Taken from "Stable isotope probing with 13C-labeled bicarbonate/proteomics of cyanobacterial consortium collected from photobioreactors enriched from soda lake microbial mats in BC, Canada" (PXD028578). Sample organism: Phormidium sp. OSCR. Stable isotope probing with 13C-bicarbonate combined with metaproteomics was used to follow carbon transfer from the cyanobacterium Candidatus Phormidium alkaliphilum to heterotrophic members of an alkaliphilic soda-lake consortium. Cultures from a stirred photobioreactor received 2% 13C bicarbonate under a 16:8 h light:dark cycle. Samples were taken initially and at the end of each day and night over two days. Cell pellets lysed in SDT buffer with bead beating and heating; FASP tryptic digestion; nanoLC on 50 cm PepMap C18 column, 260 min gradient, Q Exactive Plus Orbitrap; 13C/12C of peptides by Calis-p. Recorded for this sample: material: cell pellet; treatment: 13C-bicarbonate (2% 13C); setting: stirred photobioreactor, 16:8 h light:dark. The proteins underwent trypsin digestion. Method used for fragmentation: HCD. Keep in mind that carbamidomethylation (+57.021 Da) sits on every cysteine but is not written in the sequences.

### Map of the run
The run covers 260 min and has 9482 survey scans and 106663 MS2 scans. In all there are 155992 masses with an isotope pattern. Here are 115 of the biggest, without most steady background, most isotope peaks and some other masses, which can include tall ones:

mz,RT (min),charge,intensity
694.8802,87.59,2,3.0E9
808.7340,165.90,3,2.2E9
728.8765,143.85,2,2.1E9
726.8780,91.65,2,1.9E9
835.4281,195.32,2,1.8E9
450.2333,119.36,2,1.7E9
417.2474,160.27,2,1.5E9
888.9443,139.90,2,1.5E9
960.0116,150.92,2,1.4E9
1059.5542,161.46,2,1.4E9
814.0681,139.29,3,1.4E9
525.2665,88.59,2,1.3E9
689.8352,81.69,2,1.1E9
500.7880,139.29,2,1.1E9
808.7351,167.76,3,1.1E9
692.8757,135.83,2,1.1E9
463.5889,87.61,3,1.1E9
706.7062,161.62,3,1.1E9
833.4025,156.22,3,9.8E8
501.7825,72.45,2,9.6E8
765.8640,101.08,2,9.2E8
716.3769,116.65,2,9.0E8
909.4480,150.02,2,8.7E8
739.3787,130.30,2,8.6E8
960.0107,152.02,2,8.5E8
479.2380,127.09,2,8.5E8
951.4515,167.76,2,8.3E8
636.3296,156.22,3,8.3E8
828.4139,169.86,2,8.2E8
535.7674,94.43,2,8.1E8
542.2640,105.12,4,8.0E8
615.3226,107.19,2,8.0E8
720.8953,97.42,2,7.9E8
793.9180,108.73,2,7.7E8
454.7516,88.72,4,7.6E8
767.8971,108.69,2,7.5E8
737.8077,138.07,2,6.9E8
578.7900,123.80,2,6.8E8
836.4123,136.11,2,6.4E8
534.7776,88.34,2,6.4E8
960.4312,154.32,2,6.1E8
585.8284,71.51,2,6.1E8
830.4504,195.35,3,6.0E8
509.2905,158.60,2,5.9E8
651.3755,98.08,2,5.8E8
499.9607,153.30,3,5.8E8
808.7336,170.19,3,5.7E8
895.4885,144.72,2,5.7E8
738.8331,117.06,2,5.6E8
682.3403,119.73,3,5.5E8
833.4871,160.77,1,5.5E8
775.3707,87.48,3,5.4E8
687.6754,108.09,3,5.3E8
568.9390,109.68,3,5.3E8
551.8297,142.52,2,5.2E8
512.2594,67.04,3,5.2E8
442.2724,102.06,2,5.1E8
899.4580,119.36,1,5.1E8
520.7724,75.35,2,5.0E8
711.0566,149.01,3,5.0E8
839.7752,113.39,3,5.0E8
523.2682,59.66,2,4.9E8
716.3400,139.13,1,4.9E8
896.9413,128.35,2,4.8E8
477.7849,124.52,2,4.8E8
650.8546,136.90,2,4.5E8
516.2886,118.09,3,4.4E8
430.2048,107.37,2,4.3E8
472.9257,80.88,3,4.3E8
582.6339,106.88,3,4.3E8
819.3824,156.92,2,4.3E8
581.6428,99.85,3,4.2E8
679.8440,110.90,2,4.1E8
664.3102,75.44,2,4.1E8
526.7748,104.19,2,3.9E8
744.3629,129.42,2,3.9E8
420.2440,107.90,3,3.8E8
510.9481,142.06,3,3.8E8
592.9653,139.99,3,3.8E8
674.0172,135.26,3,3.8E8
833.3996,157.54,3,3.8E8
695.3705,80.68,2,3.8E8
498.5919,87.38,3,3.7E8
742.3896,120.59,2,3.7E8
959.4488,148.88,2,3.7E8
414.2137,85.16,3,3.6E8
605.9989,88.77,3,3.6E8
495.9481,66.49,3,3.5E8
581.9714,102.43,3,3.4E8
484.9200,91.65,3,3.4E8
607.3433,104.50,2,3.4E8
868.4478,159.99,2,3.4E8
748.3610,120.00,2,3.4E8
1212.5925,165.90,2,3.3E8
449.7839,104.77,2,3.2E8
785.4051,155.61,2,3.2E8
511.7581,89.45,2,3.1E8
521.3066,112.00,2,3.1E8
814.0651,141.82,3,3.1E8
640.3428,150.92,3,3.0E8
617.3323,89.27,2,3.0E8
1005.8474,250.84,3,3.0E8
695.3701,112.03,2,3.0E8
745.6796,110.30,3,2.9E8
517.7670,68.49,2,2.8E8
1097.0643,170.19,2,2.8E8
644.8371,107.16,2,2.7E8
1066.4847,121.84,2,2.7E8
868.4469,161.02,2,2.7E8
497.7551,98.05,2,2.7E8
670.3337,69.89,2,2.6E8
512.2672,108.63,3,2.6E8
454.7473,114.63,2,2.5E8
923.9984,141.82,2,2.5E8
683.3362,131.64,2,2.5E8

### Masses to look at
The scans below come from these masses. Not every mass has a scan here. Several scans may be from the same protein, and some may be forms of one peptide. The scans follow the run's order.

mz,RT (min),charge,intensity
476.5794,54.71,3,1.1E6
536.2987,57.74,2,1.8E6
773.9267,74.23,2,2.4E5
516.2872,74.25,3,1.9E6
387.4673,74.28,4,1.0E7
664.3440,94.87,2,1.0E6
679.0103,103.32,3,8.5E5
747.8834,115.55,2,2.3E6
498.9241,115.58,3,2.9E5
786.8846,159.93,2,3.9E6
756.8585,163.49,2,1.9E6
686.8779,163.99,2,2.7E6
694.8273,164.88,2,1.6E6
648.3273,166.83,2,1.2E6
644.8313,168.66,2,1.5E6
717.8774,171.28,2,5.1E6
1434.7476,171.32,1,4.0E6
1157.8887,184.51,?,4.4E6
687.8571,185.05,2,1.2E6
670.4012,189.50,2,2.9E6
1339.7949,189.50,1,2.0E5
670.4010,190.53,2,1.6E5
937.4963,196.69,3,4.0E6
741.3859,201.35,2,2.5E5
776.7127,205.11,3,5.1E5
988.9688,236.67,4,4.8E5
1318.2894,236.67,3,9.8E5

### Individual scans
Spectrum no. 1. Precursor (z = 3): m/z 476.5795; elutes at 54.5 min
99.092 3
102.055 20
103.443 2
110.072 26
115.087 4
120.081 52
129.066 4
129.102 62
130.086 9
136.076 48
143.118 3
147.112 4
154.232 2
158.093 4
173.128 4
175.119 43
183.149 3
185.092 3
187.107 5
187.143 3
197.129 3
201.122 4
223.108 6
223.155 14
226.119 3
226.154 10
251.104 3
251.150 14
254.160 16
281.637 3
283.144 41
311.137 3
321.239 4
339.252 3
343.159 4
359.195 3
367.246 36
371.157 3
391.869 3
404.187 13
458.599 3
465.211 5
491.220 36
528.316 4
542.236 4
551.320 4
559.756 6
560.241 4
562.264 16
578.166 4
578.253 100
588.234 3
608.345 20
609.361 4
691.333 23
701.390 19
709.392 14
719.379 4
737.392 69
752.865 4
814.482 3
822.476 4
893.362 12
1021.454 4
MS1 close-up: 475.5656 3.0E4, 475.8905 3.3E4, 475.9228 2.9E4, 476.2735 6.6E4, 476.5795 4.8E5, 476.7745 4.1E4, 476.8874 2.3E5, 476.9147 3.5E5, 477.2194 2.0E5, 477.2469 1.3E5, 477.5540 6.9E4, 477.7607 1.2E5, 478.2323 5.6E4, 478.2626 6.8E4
Peak labels: {"102.06": "imm. E", "158.09": "y1-NH3", "173.13": "internal LS-CO", "175.12": "y1", "185.09": "internal PS", "197.13": "internal PV", "201.12": "internal LS", "251.15": "b2-NH3", "339.25": "a3", "367.25": "b3", "371.16": "internal PSGE", "404.19": "y3", "491.22": "y4", "551.32": "b5", "560.24": "y5-H2O", "578.25": "y5", "608.35": "b6", "691.33": "y6", "709.39": "a7", "719.38": "b7-H2O", "737.39": "b7"}
Ranking:
#1 R[+14.0157]PVPSGELSSNDR: 80%

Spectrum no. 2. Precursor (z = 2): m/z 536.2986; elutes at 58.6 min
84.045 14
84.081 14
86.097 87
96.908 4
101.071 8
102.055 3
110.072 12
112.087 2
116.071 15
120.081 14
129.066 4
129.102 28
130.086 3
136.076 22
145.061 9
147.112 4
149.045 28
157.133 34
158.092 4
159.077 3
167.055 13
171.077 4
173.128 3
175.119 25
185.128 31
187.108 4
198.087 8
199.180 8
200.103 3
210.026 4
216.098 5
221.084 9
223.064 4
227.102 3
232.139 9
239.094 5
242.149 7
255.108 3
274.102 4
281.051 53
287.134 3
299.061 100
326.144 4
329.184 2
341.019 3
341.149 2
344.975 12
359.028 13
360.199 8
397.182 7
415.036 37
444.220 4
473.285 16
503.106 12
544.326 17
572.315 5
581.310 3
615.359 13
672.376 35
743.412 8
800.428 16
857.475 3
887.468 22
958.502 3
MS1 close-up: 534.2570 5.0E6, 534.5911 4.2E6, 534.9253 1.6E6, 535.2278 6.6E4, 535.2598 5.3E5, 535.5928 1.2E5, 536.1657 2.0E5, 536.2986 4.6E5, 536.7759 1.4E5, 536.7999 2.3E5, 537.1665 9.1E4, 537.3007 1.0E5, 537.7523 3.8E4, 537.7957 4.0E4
Peak labels: none made
Ranking: no confident match

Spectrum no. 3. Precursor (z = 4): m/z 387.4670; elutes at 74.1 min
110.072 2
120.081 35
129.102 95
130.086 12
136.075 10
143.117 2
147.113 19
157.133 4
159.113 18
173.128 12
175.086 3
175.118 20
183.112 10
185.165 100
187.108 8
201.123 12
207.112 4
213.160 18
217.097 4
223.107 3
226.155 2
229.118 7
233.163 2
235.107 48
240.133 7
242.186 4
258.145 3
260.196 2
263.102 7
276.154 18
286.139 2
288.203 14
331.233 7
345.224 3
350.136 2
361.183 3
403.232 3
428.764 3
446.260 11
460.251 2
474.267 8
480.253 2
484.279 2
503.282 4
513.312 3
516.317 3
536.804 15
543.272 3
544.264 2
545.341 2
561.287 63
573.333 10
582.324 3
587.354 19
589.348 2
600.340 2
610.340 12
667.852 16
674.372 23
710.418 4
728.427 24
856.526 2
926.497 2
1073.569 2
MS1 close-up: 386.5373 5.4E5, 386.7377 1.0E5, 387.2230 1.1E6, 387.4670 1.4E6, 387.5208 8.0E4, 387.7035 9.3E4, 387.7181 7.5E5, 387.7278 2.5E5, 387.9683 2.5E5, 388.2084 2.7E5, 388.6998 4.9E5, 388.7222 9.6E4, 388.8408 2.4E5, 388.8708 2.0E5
Peak labels: {"120.08": "imm. F", "129.10": "y1-H2O", "130.09": "y1-NH3", "147.11": "y1", "185.17": "a2", "213.16": "b2", "242.19": "y2-H2O", "260.20": "y2", "331.23": "y3", "350.14": "internal DFS", "428.76": "y8^2+", "446.26": "y4", "484.28": "y9-H2O^2+", "503.28": "y5", "536.80": "y10^2+", "582.32": "internal PKGDAL", "610.34": "y11^2+", "667.85": "y12^2+", "710.42": "y7-H2O", "728.43": "y7", "856.53": "y8"}
Ranking:
#1 VIDFSEKPKGDALK: 99%

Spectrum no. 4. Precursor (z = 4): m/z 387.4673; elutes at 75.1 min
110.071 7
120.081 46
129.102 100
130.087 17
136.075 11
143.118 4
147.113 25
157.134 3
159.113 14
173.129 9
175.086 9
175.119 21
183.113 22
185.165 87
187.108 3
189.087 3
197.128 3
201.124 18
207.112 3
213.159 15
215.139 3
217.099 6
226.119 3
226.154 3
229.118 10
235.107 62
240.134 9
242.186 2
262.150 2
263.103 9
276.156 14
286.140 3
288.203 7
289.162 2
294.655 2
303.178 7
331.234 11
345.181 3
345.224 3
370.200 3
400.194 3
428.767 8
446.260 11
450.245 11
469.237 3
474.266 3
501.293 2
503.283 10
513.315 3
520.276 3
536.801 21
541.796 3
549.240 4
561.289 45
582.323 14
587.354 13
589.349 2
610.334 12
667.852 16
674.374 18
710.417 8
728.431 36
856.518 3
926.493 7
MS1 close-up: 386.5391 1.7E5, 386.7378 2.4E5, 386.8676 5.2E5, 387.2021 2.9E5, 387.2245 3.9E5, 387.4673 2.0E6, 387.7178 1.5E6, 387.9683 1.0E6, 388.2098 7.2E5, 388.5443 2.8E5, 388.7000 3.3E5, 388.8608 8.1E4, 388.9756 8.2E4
The same precursor as scan 3. Shared peaks include scan 3's y4, y5, y7, y8, y8^2+, y10^2+, y11^2+ and y12^2+.
Peak labels: {"120.08": "imm. F", "129.10": "y1-H2O", "130.09": "y1-NH3", "147.11": "y1", "185.17": "a2", "213.16": "b2", "242.19": "y2-H2O", "331.23": "y3", "428.77": "y8^2+", "446.26": "y4", "469.24": "internal PKGDA", "503.28": "y5", "536.80": "y10^2+", "582.32": "internal PKGDAL", "610.33": "y11^2+", "667.85": "y12^2+", "710.42": "y7-H2O", "728.43": "y7", "856.52": "y8"}
Ranking:
#1 VIDFSEKPKGDALK: 99%

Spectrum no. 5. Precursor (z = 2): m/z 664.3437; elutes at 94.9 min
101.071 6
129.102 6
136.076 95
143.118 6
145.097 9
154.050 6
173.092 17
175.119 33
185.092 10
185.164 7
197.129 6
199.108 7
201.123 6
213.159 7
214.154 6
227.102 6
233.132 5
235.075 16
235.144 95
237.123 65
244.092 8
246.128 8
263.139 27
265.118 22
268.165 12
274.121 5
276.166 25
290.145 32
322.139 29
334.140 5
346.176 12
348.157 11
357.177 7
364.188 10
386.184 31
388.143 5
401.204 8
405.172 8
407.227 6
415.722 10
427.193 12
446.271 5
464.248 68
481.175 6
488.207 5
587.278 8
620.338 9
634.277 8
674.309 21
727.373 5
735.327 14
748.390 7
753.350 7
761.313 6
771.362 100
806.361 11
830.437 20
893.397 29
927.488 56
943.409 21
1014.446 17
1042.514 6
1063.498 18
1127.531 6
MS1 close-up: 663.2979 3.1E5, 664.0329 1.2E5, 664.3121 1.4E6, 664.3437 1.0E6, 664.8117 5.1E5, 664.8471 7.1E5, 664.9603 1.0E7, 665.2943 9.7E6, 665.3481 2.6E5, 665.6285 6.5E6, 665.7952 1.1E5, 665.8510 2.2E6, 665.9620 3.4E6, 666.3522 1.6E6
Peak labels: {"145.10": "a2", "173.09": "b2", "175.12": "y1", "268.17": "b3-H2O", "401.20": "b4", "415.72": "y8^2+", "446.27": "y4", "464.25": "y9^2+", "830.44": "y8", "927.49": "y9", "1042.51": "y10"}
Ranking:
#1 ATIDPPTADVTAR: 99%
Probable co-eluting peptide: TYGLSATGDADTR (2+, m/z 664.31): b2 265.12, y2 276.17, b3 322.14, y6 634.28, y7 735.33, y8 806.36, y9 893.40, y11 1063.50

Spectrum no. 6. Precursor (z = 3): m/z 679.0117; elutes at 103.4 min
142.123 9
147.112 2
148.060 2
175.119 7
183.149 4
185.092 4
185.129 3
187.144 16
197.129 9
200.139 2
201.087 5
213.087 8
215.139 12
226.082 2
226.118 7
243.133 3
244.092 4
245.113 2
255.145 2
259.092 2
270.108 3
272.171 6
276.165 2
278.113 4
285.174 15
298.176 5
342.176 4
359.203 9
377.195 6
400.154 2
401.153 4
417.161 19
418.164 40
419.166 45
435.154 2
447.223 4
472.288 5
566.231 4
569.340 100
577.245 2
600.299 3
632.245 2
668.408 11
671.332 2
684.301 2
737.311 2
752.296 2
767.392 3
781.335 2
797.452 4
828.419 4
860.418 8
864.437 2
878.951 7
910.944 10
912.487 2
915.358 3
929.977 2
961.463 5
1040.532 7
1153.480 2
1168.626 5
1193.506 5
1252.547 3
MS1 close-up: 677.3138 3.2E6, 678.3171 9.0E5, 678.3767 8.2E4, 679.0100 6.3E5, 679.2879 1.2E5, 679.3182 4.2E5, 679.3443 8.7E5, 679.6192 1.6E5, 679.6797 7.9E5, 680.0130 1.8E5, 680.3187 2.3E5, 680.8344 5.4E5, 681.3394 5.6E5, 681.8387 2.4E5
Peak labels: {"175.12": "y1", "185.09": "internal SP", "187.14": "a2", "197.13": "b2-H2O", "200.14": "internal AK", "215.14": "b2", "226.08": "internal NE-H2O", "243.13": "internal EI", "244.09": "internal NE", "255.15": "y2-NH3", "272.17": "y2", "276.17": "y5-H2O^2+", "285.17": "y5^2+", "298.18": "b3-H2O", "342.18": "y3-NH3", "359.20": "y3", "435.15": "internal TGEM[+15.9949]", "472.29": "y4", "569.34": "y5", "767.39": "y13^2+", "828.42": "y15-CH4SO^2+", "860.42": "y15^2+", "878.95": "y16-CH4SO^2+", "910.94": "y16^2+", "961.46": "y17^2+", "1040.53": "y9", "1168.63": "y10"}
Ranking:
#1 ITTGEM[+15.9949]FAKDNEIPISPR: 99%

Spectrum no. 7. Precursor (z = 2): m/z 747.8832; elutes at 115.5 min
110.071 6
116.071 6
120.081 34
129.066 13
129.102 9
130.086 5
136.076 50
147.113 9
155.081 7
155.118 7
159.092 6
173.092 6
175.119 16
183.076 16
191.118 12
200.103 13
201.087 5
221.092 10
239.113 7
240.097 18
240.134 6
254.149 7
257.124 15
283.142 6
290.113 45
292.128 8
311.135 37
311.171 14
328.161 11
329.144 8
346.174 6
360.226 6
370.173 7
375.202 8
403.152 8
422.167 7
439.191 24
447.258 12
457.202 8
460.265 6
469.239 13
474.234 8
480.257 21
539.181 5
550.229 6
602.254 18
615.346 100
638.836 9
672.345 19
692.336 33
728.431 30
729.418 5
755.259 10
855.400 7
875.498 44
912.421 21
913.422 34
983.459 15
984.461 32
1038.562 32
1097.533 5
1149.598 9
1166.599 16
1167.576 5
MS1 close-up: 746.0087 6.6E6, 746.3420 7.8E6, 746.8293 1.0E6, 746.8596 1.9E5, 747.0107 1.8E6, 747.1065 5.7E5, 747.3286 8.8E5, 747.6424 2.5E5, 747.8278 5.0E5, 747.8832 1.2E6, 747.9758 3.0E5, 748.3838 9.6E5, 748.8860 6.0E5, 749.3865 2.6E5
Peak labels: {"120.08": "imm. F", "129.10": "y1-H2O", "130.09": "y1-NH3", "136.08": "imm. Y", "147.11": "y1", "173.09": "a2", "183.08": "b2-H2O", "200.10": "internal AQ", "201.09": "b2", "257.12": "internal QQ", "292.13": "internal QY", "311.14": "b3-H2O", "328.16": "internal AQQ", "329.14": "b3", "360.23": "y3", "370.17": "internal PASN", "439.19": "b4-H2O", "447.26": "y4", "457.20": "b4", "469.24": "internal PASNV", "602.25": "b5-H2O", "615.35": "y6", "638.84": "y11-H2O^2+", "728.43": "y7", "875.50": "y8", "1038.56": "y9", "1149.60": "y10-NH3"}
Ranking:
#1 EAQQYFLPASNVK: 99%

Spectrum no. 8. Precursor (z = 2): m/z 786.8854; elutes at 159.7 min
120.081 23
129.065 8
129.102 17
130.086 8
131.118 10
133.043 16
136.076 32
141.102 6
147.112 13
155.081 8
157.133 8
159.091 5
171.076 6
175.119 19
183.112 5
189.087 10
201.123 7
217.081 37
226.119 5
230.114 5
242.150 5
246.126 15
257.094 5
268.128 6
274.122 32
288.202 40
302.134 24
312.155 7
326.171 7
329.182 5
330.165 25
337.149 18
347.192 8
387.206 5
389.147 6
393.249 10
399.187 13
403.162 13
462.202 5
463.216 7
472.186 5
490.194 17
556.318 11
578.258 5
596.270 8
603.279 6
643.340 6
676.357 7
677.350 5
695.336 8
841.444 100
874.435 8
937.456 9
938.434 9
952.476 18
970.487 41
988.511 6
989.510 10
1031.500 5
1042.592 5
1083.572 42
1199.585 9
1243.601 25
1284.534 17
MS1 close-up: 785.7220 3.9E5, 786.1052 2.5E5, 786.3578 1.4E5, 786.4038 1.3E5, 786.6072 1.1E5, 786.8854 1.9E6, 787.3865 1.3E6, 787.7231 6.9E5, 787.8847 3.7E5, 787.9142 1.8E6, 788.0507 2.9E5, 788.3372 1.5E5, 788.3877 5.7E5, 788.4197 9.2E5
Peak labels: {"120.08": "imm. F", "129.10": "y1-H2O", "130.09": "y1-NH3", "133.04": "imm. C(cam)", "136.08": "imm. Y", "147.11": "y1", "189.09": "a2", "217.08": "b2", "246.13": "internal LC-CO", "274.12": "internal LC", "312.16": "b3-H2O", "330.17": "b3", "387.21": "internal LCL", "389.15": "internal DLC", "393.25": "y3", "403.16": "internal CLE", "462.20": "a4", "472.19": "b4-H2O", "490.19": "b4", "556.32": "y4", "596.27": "internal PTSYF", "603.28": "b5", "643.34": "y5", "695.34": "internal PTSYFV", "841.44": "y7", "952.48": "y8-H2O", "970.49": "y8", "1083.57": "y9", "1243.60": "y10"}
Ranking:
#1 TDLCLEPTSYFVK: 99%

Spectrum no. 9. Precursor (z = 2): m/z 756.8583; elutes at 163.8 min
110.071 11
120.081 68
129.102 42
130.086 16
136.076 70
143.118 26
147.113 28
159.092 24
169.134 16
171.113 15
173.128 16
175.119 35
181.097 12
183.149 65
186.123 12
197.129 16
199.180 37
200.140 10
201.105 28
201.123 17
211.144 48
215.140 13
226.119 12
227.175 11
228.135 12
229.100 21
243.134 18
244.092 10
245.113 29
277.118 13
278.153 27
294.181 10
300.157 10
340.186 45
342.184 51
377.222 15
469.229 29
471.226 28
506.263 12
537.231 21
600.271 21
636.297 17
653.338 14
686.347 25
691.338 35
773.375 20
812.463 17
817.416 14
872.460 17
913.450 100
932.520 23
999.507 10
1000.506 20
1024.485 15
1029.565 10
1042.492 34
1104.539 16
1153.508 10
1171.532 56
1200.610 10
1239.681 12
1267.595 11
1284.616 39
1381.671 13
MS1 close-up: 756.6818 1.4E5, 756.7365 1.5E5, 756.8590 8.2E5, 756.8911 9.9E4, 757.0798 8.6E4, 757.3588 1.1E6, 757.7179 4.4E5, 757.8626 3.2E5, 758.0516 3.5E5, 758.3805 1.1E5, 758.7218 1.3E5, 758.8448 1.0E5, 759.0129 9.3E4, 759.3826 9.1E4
Peak labels: {"120.08": "imm. F", "129.10": "y1-H2O", "130.09": "y1-NH3", "136.08": "imm. Y", "147.11": "y1", "183.15": "internal PL-CO", "201.11": "a2", "211.14": "internal PL", "215.14": "internal LE-CO", "229.10": "b2", "243.13": "internal LE", "277.12": "internal FE", "278.15": "y2", "340.19": "internal PLE", "342.18": "b3", "377.22": "y3", "469.23": "internal PLEE", "471.23": "b4", "506.26": "y4", "537.23": "internal EPYF", "600.27": "b5", "653.34": "y5", "691.34": "y11^2+", "913.45": "y7", "1024.49": "y8-H2O", "1042.49": "y8", "1171.53": "y9", "1267.60": "y10-NH3", "1284.62": "y10", "1381.67": "y11"}
Ranking:
#1 MPLEEPYFEVMK: 99%

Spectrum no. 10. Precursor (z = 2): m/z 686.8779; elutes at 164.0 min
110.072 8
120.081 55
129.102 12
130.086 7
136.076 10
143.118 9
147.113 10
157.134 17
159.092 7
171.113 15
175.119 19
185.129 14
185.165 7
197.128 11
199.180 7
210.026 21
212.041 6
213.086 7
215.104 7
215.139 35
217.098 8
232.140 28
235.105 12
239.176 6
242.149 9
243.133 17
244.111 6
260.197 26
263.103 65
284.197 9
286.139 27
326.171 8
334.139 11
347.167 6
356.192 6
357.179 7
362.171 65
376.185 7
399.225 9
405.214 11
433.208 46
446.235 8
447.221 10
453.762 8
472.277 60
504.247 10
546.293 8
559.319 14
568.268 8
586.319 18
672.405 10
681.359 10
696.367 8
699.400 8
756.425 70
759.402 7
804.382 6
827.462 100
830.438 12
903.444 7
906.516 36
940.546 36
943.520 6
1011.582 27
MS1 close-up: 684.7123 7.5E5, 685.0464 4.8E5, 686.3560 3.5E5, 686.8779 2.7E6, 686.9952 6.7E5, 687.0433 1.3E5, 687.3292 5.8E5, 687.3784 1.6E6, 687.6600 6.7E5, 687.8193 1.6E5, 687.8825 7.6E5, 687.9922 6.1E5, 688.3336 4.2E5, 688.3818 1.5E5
Peak labels: none made
Ranking: none found

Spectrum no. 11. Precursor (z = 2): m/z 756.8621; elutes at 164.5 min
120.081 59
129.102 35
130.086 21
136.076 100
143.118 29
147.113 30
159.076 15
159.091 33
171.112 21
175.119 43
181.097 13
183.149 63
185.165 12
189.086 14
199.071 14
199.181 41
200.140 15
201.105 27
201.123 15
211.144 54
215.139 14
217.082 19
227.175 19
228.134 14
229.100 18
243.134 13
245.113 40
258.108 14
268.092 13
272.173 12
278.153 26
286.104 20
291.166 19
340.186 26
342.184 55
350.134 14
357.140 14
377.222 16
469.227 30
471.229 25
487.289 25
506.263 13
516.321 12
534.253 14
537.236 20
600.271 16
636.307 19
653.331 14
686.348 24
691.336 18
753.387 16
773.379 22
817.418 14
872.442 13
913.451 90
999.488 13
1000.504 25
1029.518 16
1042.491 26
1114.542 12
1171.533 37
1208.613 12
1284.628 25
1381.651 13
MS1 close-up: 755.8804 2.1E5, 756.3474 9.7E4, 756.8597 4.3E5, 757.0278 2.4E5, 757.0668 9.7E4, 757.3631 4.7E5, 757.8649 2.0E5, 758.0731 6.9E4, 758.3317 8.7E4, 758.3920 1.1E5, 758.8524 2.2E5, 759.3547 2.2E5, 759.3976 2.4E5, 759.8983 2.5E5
Same precursor as scan 9. The peaks in common include that scan's y4, y5, y7, y8, y9, y10, y11 and y11^2+.
Peak labels: {"120.08": "imm. F", "129.10": "y1-H2O", "130.09": "y1-NH3", "136.08": "imm. Y", "147.11": "y1", "183.15": "internal PL-CO", "201.11": "a2", "211.14": "internal PL", "215.14": "internal LE-CO", "229.10": "b2", "243.13": "internal LE", "278.15": "y2", "340.19": "internal PLE", "342.18": "b3", "377.22": "y3", "469.23": "internal PLEE", "471.23": "b4", "506.26": "y4", "537.24": "internal EPYF", "600.27": "b5", "636.31": "y5-NH3", "653.33": "y5", "691.34": "y11^2+", "913.45": "y7", "1042.49": "y8", "1171.53": "y9", "1284.63": "y10", "1381.65": "y11"}
Ranking:
#1 MPLEEPYFEVMK: 99%

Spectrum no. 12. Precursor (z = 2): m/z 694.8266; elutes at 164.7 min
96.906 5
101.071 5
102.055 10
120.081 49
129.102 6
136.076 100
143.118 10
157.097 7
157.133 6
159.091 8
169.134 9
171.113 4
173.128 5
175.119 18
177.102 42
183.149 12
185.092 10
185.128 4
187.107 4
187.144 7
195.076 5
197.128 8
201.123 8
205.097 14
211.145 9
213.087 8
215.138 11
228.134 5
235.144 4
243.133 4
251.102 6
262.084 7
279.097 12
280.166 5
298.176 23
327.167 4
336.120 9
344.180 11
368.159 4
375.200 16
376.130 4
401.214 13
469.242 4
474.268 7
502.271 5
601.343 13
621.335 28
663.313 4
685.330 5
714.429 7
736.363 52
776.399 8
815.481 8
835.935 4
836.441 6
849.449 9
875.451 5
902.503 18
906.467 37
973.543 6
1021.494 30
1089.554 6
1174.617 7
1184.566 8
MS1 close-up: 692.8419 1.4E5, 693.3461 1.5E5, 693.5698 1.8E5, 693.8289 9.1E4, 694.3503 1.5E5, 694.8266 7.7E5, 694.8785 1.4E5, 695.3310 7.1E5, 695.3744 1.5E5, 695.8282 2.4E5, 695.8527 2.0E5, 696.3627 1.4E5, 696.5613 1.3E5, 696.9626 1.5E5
Peak labels: {"102.06": "imm. E", "120.08": "imm. F", "136.08": "imm. Y", "143.12": "internal GI-CO", "171.11": "internal GI", "177.10": "a2", "205.10": "b2", "251.10": "internal YD-CO", "279.10": "internal YD", "336.12": "internal YDG", "368.16": "b3", "375.20": "y3", "474.27": "y4", "621.34": "y5", "736.36": "y6", "849.45": "y7", "906.47": "y8", "1021.49": "y9", "1184.57": "y10"}
Ranking:
#1 GFYDGIDFVRAE: 99%

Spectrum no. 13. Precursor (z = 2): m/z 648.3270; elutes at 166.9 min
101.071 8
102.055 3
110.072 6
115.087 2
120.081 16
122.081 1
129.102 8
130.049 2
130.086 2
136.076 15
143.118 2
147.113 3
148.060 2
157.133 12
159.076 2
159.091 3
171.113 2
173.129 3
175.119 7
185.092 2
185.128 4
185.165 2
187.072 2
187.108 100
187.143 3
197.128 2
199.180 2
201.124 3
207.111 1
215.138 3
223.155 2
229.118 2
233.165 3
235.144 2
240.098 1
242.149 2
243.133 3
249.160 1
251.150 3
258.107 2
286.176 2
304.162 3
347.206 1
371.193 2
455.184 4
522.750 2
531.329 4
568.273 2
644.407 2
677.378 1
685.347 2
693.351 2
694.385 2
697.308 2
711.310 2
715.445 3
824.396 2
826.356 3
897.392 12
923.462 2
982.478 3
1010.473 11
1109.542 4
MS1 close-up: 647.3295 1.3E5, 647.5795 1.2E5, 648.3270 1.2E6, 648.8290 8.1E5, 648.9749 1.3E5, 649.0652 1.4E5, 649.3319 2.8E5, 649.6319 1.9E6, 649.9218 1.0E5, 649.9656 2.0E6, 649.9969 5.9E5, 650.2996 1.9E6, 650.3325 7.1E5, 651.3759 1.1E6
Peak labels: {"102.06": "imm. E", "110.07": "imm. H", "157.13": "internal AL-CO", "159.09": "imm. W", "185.13": "internal AL", "187.11": "y2", "197.13": "internal VP", "215.14": "internal LE-CO", "223.16": "internal HL-CO", "243.13": "internal LE", "251.15": "internal HL", "286.18": "y3", "455.18": "b3", "568.27": "b4", "697.31": "b5", "826.36": "b6", "897.39": "b7", "982.48": "a8", "1010.47": "b8", "1109.54": "b9"}
Ranking:
#1 WMHLEEALVPA: 99%

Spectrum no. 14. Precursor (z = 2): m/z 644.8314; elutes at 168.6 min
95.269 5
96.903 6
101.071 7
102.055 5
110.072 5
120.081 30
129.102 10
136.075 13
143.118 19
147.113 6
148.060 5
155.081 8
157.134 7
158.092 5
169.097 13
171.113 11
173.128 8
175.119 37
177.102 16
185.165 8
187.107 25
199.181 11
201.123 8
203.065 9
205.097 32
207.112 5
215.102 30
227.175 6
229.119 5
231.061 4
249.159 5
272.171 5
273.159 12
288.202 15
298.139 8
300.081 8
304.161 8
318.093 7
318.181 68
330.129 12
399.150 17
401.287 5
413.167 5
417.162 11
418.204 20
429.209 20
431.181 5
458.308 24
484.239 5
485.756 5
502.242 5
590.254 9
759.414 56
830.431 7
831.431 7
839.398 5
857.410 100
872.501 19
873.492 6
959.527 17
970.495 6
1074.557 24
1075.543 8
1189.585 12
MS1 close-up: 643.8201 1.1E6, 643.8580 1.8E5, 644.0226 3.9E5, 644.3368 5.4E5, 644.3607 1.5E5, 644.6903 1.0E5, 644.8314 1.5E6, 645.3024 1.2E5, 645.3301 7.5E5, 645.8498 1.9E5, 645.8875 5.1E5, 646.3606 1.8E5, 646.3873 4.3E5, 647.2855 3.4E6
Peak labels: {"158.09": "y1-NH3", "175.12": "y1", "187.11": "a2", "215.10": "b2", "288.20": "y2", "300.08": "internal DDS-H2O", "318.09": "internal DDS", "330.13": "b3", "399.15": "b4-H2O", "401.29": "y3", "417.16": "b4", "458.31": "y4", "759.41": "y6", "872.50": "y7", "959.53": "y8", "1074.56": "y9", "1189.59": "y10"}
Ranking:
#1 VDDSIDWGILR: 99%

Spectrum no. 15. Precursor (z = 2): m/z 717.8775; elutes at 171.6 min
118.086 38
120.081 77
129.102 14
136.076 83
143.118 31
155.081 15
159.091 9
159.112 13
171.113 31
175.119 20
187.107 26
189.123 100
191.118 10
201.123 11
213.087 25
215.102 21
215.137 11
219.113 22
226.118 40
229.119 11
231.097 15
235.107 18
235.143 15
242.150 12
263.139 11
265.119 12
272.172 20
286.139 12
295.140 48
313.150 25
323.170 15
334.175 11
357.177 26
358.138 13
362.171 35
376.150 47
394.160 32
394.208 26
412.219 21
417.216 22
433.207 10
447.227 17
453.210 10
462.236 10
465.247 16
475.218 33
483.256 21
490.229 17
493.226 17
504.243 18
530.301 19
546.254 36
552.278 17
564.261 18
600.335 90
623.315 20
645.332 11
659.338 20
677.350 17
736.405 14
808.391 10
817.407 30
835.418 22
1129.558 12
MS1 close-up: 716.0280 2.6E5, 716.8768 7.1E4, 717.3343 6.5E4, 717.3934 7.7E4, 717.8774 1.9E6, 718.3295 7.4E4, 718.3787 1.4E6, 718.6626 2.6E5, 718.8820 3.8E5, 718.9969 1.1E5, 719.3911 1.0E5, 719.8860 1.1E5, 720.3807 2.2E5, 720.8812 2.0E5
Peak labels: {"118.09": "y1", "136.08": "imm. Y", "155.08": "internal PG", "159.11": "internal SV-CO", "171.11": "y2-H2O", "187.11": "internal SV", "189.12": "y2", "213.09": "b2-H2O", "226.12": "internal PGA", "231.10": "b2", "235.14": "internal YV-CO", "242.15": "internal ALG", "263.14": "internal YV", "265.12": "internal TY", "313.15": "internal GTPG", "334.18": "internal YVA", "376.15": "b3-H2O", "394.16": "b3", "412.22": "internal PGASV", "475.22": "b4-H2O", "483.26": "internal PGASVA", "493.23": "b4", "546.25": "b5-H2O", "564.26": "b5", "600.34": "y7", "659.34": "b6-H2O", "677.35": "b6", "817.41": "b8-H2O", "835.42": "b8", "1129.56": "b12-H2O"}
Ranking:
#1 ETYVALGTPGASVAV: 99%

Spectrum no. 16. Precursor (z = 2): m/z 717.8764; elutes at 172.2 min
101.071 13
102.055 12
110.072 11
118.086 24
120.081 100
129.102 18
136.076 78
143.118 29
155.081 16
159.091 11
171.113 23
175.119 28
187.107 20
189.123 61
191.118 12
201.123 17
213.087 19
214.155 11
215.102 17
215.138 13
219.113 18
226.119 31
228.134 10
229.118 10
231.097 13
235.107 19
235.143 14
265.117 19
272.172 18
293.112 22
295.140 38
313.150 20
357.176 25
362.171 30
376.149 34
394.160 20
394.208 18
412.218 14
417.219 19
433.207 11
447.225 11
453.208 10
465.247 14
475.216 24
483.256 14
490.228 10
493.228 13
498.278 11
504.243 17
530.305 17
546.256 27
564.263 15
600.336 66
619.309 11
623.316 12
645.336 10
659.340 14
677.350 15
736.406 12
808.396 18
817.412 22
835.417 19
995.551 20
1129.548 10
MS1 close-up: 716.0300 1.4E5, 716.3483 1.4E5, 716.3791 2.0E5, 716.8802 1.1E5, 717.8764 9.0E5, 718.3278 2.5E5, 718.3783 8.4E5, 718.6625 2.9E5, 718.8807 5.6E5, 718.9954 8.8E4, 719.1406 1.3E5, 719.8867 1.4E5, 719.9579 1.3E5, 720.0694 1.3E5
Same precursor as scan 15. Recurring here: that scan's b3, b4, b5, b6, b8, y1, y2 and y7.
Peak labels: {"102.06": "a1", "118.09": "y1", "136.08": "imm. Y", "171.11": "y2-H2O", "189.12": "y2", "213.09": "b2-H2O", "226.12": "internal PGA", "231.10": "b2", "313.15": "internal GTPG", "376.15": "b3-H2O", "394.16": "b3", "412.22": "internal PGASV", "475.22": "b4-H2O", "483.26": "internal PGASVA", "493.23": "b4", "546.26": "b5-H2O", "564.26": "b5", "600.34": "y7", "659.34": "b6-H2O", "677.35": "b6", "817.41": "b8-H2O", "835.42": "b8", "1129.55": "b12-H2O"}
Ranking:
#1 ETYVALGTPGASVAV: 99%

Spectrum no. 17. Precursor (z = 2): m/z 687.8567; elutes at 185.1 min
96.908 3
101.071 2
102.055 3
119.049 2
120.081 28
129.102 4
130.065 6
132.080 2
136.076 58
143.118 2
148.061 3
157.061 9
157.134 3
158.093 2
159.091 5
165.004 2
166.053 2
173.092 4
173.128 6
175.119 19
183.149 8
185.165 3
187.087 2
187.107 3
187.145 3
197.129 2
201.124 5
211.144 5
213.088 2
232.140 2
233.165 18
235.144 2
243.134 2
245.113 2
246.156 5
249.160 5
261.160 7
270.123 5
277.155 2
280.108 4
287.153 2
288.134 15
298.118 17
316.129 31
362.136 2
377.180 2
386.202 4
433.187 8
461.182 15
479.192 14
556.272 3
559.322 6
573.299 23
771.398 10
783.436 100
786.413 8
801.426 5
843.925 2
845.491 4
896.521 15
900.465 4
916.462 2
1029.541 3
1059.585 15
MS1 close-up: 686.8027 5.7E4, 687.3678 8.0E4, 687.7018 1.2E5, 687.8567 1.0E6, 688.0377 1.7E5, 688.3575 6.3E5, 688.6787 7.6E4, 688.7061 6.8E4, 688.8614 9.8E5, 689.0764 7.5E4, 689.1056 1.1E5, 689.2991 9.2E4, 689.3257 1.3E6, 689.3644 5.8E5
Peak labels: {"102.06": "a1", "136.08": "imm. Y", "158.09": "y1-NH3", "159.09": "imm. W", "175.12": "y1", "183.15": "internal LP-CO", "187.11": "internal VS", "197.13": "internal PV", "211.14": "internal LP", "249.16": "internal YL-CO", "277.16": "internal YL", "287.15": "y5^2+", "288.13": "a2", "298.12": "b2-H2O", "316.13": "b2", "377.18": "y3", "461.18": "b3-H2O", "479.19": "b3", "556.27": "y5-NH3", "573.30": "y5", "783.44": "y7", "896.52": "y8", "1059.59": "y9"}
Ranking:
#1 EWYLPIPVSDR: 99%

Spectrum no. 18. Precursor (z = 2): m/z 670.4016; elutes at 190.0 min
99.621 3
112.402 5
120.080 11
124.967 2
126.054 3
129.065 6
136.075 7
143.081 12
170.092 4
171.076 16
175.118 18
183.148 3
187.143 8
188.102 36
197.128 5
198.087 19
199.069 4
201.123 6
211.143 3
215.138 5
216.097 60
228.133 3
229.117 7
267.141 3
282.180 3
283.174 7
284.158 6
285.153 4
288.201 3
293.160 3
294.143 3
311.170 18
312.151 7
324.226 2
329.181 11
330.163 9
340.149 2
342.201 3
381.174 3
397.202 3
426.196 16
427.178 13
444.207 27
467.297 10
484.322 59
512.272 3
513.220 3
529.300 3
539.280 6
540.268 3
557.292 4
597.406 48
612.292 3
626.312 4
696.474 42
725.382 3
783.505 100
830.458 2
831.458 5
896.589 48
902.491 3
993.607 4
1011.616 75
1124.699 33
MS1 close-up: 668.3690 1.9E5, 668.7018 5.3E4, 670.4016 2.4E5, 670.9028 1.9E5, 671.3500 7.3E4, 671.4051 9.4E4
Peak labels: {"175.12": "y1", "183.15": "internal LP-CO", "187.14": "internal TL-CO", "188.10": "a2", "197.13": "internal PV", "198.09": "b2-H2O", "199.07": "b2-NH3", "201.12": "internal LS", "211.14": "internal LP", "215.14": "internal TL", "216.10": "b2", "229.12": "internal LD", "288.20": "y2", "311.17": "b3-H2O", "312.15": "b3-NH3", "329.18": "b3", "330.16": "internal TLD", "342.20": "internal LDL", "426.20": "b4-H2O", "427.18": "b4-NH3", "444.21": "b4", "467.30": "y4-NH3", "484.32": "y4", "529.30": "a5", "539.28": "b5-H2O", "540.27": "b5-NH3", "557.29": "b5", "597.41": "y5", "626.31": "b6-H2O", "696.47": "y6", "725.38": "b7-H2O", "783.51": "y7", "896.59": "y8", "993.61": "y9-H2O", "1011.62": "y9", "1124.70": "y10"}
Ranking:
#1 NTLDLSVLPVLR: 99%

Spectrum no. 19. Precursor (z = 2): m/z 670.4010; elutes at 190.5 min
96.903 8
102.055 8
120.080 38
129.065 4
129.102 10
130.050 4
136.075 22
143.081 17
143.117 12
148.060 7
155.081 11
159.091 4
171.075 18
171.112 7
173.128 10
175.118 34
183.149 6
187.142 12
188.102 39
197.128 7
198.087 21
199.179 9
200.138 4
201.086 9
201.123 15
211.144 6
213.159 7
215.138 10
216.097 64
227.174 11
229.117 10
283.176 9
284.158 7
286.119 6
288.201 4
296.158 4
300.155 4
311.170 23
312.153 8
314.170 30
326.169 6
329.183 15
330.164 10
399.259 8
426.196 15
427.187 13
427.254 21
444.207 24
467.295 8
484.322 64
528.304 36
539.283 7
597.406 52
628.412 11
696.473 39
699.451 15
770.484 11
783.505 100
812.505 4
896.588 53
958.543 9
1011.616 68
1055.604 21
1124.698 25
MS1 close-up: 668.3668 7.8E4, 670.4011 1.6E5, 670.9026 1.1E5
The same precursor as scan 18. The peaks in common include scan 18's y2, y4, y5, y6, y7, y8, y9 and y10.
Peak labels: {"173.13": "internal LS-CO", "175.12": "y1", "183.15": "internal LP-CO", "187.14": "internal TL-CO", "188.10": "a2", "197.13": "internal PV", "198.09": "b2-H2O", "201.12": "internal LS", "211.14": "internal LP", "213.16": "internal VL", "215.14": "internal TL", "216.10": "b2", "229.12": "internal LD", "288.20": "y2", "311.17": "b3-H2O", "312.15": "b3-NH3", "329.18": "b3", "330.16": "internal TLD", "426.20": "b4-H2O", "444.21": "b4", "467.30": "y4-NH3", "484.32": "y4", "539.28": "b5-H2O", "597.41": "y5", "696.47": "y6", "783.51": "y7", "896.59": "y8", "1011.62": "y9", "1124.70": "y10"}
Ranking:
#1 NTLDLSVLPVLR: 99%

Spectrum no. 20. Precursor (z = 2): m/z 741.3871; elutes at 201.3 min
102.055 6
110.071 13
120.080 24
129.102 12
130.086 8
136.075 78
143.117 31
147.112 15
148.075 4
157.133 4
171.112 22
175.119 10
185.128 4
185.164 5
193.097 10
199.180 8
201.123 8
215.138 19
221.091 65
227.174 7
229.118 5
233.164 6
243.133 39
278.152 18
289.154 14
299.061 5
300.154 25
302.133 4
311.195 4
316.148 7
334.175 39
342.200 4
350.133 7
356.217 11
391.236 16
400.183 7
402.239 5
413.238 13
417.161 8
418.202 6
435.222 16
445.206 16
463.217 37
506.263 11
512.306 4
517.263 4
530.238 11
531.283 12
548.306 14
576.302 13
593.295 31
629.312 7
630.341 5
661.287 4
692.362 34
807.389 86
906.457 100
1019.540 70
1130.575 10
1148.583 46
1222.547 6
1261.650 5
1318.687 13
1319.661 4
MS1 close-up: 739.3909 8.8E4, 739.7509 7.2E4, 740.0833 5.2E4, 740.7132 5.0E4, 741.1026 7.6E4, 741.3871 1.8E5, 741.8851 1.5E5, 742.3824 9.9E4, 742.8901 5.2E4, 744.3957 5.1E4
Peak labels: {"102.06": "imm. E", "129.10": "y1-H2O", "130.09": "y1-NH3", "136.08": "imm. Y", "143.12": "internal GL-CO", "147.11": "y1", "171.11": "internal GL", "193.10": "a2", "201.12": "internal DL-CO", "215.14": "internal LE-CO", "221.09": "b2", "229.12": "internal DL", "243.13": "internal LE", "278.15": "y2", "300.15": "internal GLE", "302.13": "internal DVS", "316.15": "internal SDL", "334.18": "b3", "342.20": "internal ELV", "356.22": "internal LEL", "391.24": "y3", "413.24": "internal GLEL", "417.16": "internal DVSD", "435.22": "a4", "445.21": "b4-H2O", "463.22": "b4", "506.26": "y4", "548.31": "a5", "576.30": "b5", "593.30": "y5", "692.36": "y6", "807.39": "y7", "906.46": "y8", "1019.54": "y9", "1130.58": "y10-H2O", "1148.58": "y10", "1318.69": "y12"}
Ranking:
#1 YGLELVDVSDLMK: 90%

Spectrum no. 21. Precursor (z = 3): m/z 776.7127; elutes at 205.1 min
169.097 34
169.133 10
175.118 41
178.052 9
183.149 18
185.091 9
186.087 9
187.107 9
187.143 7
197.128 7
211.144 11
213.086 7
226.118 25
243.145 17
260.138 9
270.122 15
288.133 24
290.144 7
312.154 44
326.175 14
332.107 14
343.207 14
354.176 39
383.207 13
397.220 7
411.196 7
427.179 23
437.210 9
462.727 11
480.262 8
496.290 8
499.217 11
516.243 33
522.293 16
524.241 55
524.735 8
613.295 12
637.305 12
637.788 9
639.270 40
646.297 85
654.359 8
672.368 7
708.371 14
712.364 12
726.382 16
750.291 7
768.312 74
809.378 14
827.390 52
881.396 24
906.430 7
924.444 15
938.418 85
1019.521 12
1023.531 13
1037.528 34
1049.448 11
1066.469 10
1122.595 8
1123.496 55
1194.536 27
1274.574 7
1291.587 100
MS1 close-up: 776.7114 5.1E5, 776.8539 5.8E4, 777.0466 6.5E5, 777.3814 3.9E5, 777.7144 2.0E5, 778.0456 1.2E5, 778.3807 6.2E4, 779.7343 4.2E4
Peak labels: none made
Ranking: no confident match

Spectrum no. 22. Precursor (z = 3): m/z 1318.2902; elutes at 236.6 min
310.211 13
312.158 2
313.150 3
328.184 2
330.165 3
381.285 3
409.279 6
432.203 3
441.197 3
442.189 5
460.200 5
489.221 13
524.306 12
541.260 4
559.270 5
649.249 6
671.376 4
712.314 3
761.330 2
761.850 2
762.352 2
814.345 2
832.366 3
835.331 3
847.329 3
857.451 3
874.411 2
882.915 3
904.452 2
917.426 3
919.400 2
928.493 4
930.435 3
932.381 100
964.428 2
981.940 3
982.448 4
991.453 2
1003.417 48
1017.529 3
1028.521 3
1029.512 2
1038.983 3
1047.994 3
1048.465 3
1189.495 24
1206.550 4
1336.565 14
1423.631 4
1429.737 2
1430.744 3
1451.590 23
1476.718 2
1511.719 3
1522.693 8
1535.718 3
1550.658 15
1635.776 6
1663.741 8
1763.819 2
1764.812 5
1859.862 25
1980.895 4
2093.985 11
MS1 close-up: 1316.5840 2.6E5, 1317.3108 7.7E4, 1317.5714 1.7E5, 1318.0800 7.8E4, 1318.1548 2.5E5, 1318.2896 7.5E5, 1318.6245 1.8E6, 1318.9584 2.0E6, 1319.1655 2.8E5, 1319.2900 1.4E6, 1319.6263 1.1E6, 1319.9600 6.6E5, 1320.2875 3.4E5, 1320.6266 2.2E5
Peak labels: {"310.21": "internal LPV", "313.15": "b4-H2O", "328.18": "internal DVL", "330.17": "internal LES", "409.28": "internal PVLV", "432.20": "y3", "442.19": "b5-H2O", "460.20": "b5", "489.22": "y4", "524.31": "internal PVLVD", "541.26": "b6-H2O", "559.27": "b6", "649.25": "y5", "671.38": "internal PVLVDF", "712.31": "b14^2+", "761.33": "b8", "761.85": "b15^2+", "762.35": "b15^2+ 13C", "814.35": "b9-H2O", "832.37": "b9", "835.33": "y6", "882.92": "b17^2+", "917.43": "b18-H2O^2+", "919.40": "b10", "930.44": "y15^2+", "932.38": "y7", "981.94": "b19-H2O^2+", "982.45": "b19-H2O^2+ 13C", "1003.42": "y8", "1038.98": "b20-NH3^2+", "1189.50": "y9", "1336.57": "y10", "1423.63": "b14", "1451.59": "y11", "1522.69": "b15", "1550.66": "y12", "1635.78": "b16", "1663.74": "y13", "1764.81": "b17", "1859.86": "y15", "1980.90": "b19", "2093.99": "b20"}
Ranking:
#1 SATAEVSDASFKNDVLESELPVLVDFWAPWCGPCR: 99%

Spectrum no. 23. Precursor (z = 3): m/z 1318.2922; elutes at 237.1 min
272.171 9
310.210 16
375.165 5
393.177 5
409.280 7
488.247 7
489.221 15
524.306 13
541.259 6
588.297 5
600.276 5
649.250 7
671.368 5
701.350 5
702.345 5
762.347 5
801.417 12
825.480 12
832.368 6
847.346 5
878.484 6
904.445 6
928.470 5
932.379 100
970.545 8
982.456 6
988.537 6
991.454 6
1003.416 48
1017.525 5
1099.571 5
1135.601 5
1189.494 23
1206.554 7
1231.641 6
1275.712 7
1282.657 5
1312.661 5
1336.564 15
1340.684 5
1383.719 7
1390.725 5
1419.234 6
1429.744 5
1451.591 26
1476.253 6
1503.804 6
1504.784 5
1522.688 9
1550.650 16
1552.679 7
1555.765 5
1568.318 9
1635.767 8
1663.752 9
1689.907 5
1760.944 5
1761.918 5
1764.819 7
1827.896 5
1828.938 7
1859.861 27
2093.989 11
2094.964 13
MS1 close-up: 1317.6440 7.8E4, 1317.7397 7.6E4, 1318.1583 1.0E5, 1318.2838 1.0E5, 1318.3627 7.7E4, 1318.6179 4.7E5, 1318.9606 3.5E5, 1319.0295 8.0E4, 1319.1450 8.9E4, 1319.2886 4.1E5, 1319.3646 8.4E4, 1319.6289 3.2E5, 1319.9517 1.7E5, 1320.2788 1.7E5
The same precursor as scan 22. Shared peaks include scan 22's y7, y8, y9, y10, y11, y12, y13 and y15.
Peak labels: {"310.21": "internal LPV", "409.28": "internal PVLV", "489.22": "y4", "524.31": "internal PVLVD", "541.26": "b6-H2O", "649.25": "y5", "671.37": "internal PVLVDF", "832.37": "b9", "932.38": "y7", "1003.42": "y8", "1189.49": "y9", "1336.56": "y10", "1451.59": "y11", "1522.69": "b15", "1550.65": "y12", "1635.77": "b16", "1663.75": "y13", "1764.82": "b17", "1859.86": "y15", "2093.99": "b20"}
Ranking:
#1 SATAEVSDASFKNDVLESELPVLVDFWAPWCGPCR: 90%

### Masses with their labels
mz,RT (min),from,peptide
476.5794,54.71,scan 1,R[+14.0157]PVPSGELSSNDR (uncertain)
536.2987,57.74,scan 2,no label
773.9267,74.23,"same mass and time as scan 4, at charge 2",VIDFSEKPKGDALK
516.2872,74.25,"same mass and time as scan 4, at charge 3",VIDFSEKPKGDALK
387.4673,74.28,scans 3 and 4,VIDFSEKPKGDALK
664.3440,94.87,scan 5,ATIDPPTADVTAR
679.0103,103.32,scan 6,ITTGEM[+15.9949]FAKDNEIPISPR
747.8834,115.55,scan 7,EAQQYFLPASNVK
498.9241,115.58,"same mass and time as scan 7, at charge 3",EAQQYFLPASNVK
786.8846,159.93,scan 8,TDLCLEPTSYFVK
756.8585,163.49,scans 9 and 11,MPLEEPYFEVMK
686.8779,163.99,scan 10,no label
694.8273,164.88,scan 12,GFYDGIDFVRAE
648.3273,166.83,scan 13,WMHLEEALVPA
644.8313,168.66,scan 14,VDDSIDWGILR
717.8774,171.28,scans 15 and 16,ETYVALGTPGASVAV
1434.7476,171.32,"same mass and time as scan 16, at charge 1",ETYVALGTPGASVAV
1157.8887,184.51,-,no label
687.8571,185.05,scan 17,EWYLPIPVSDR
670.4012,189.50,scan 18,NTLDLSVLPVLR
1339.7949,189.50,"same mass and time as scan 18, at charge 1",NTLDLSVLPVLR
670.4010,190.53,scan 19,NTLDLSVLPVLR
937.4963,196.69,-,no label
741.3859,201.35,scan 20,YGLELVDVSDLMK
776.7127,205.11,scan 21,no label
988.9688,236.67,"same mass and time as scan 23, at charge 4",SATAEVSDASFKNDVLESELPVLVDFWAPWCGPCR
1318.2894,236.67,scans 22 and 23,SATAEVSDASFKNDVLESELPVLVDFWAPWCGPCR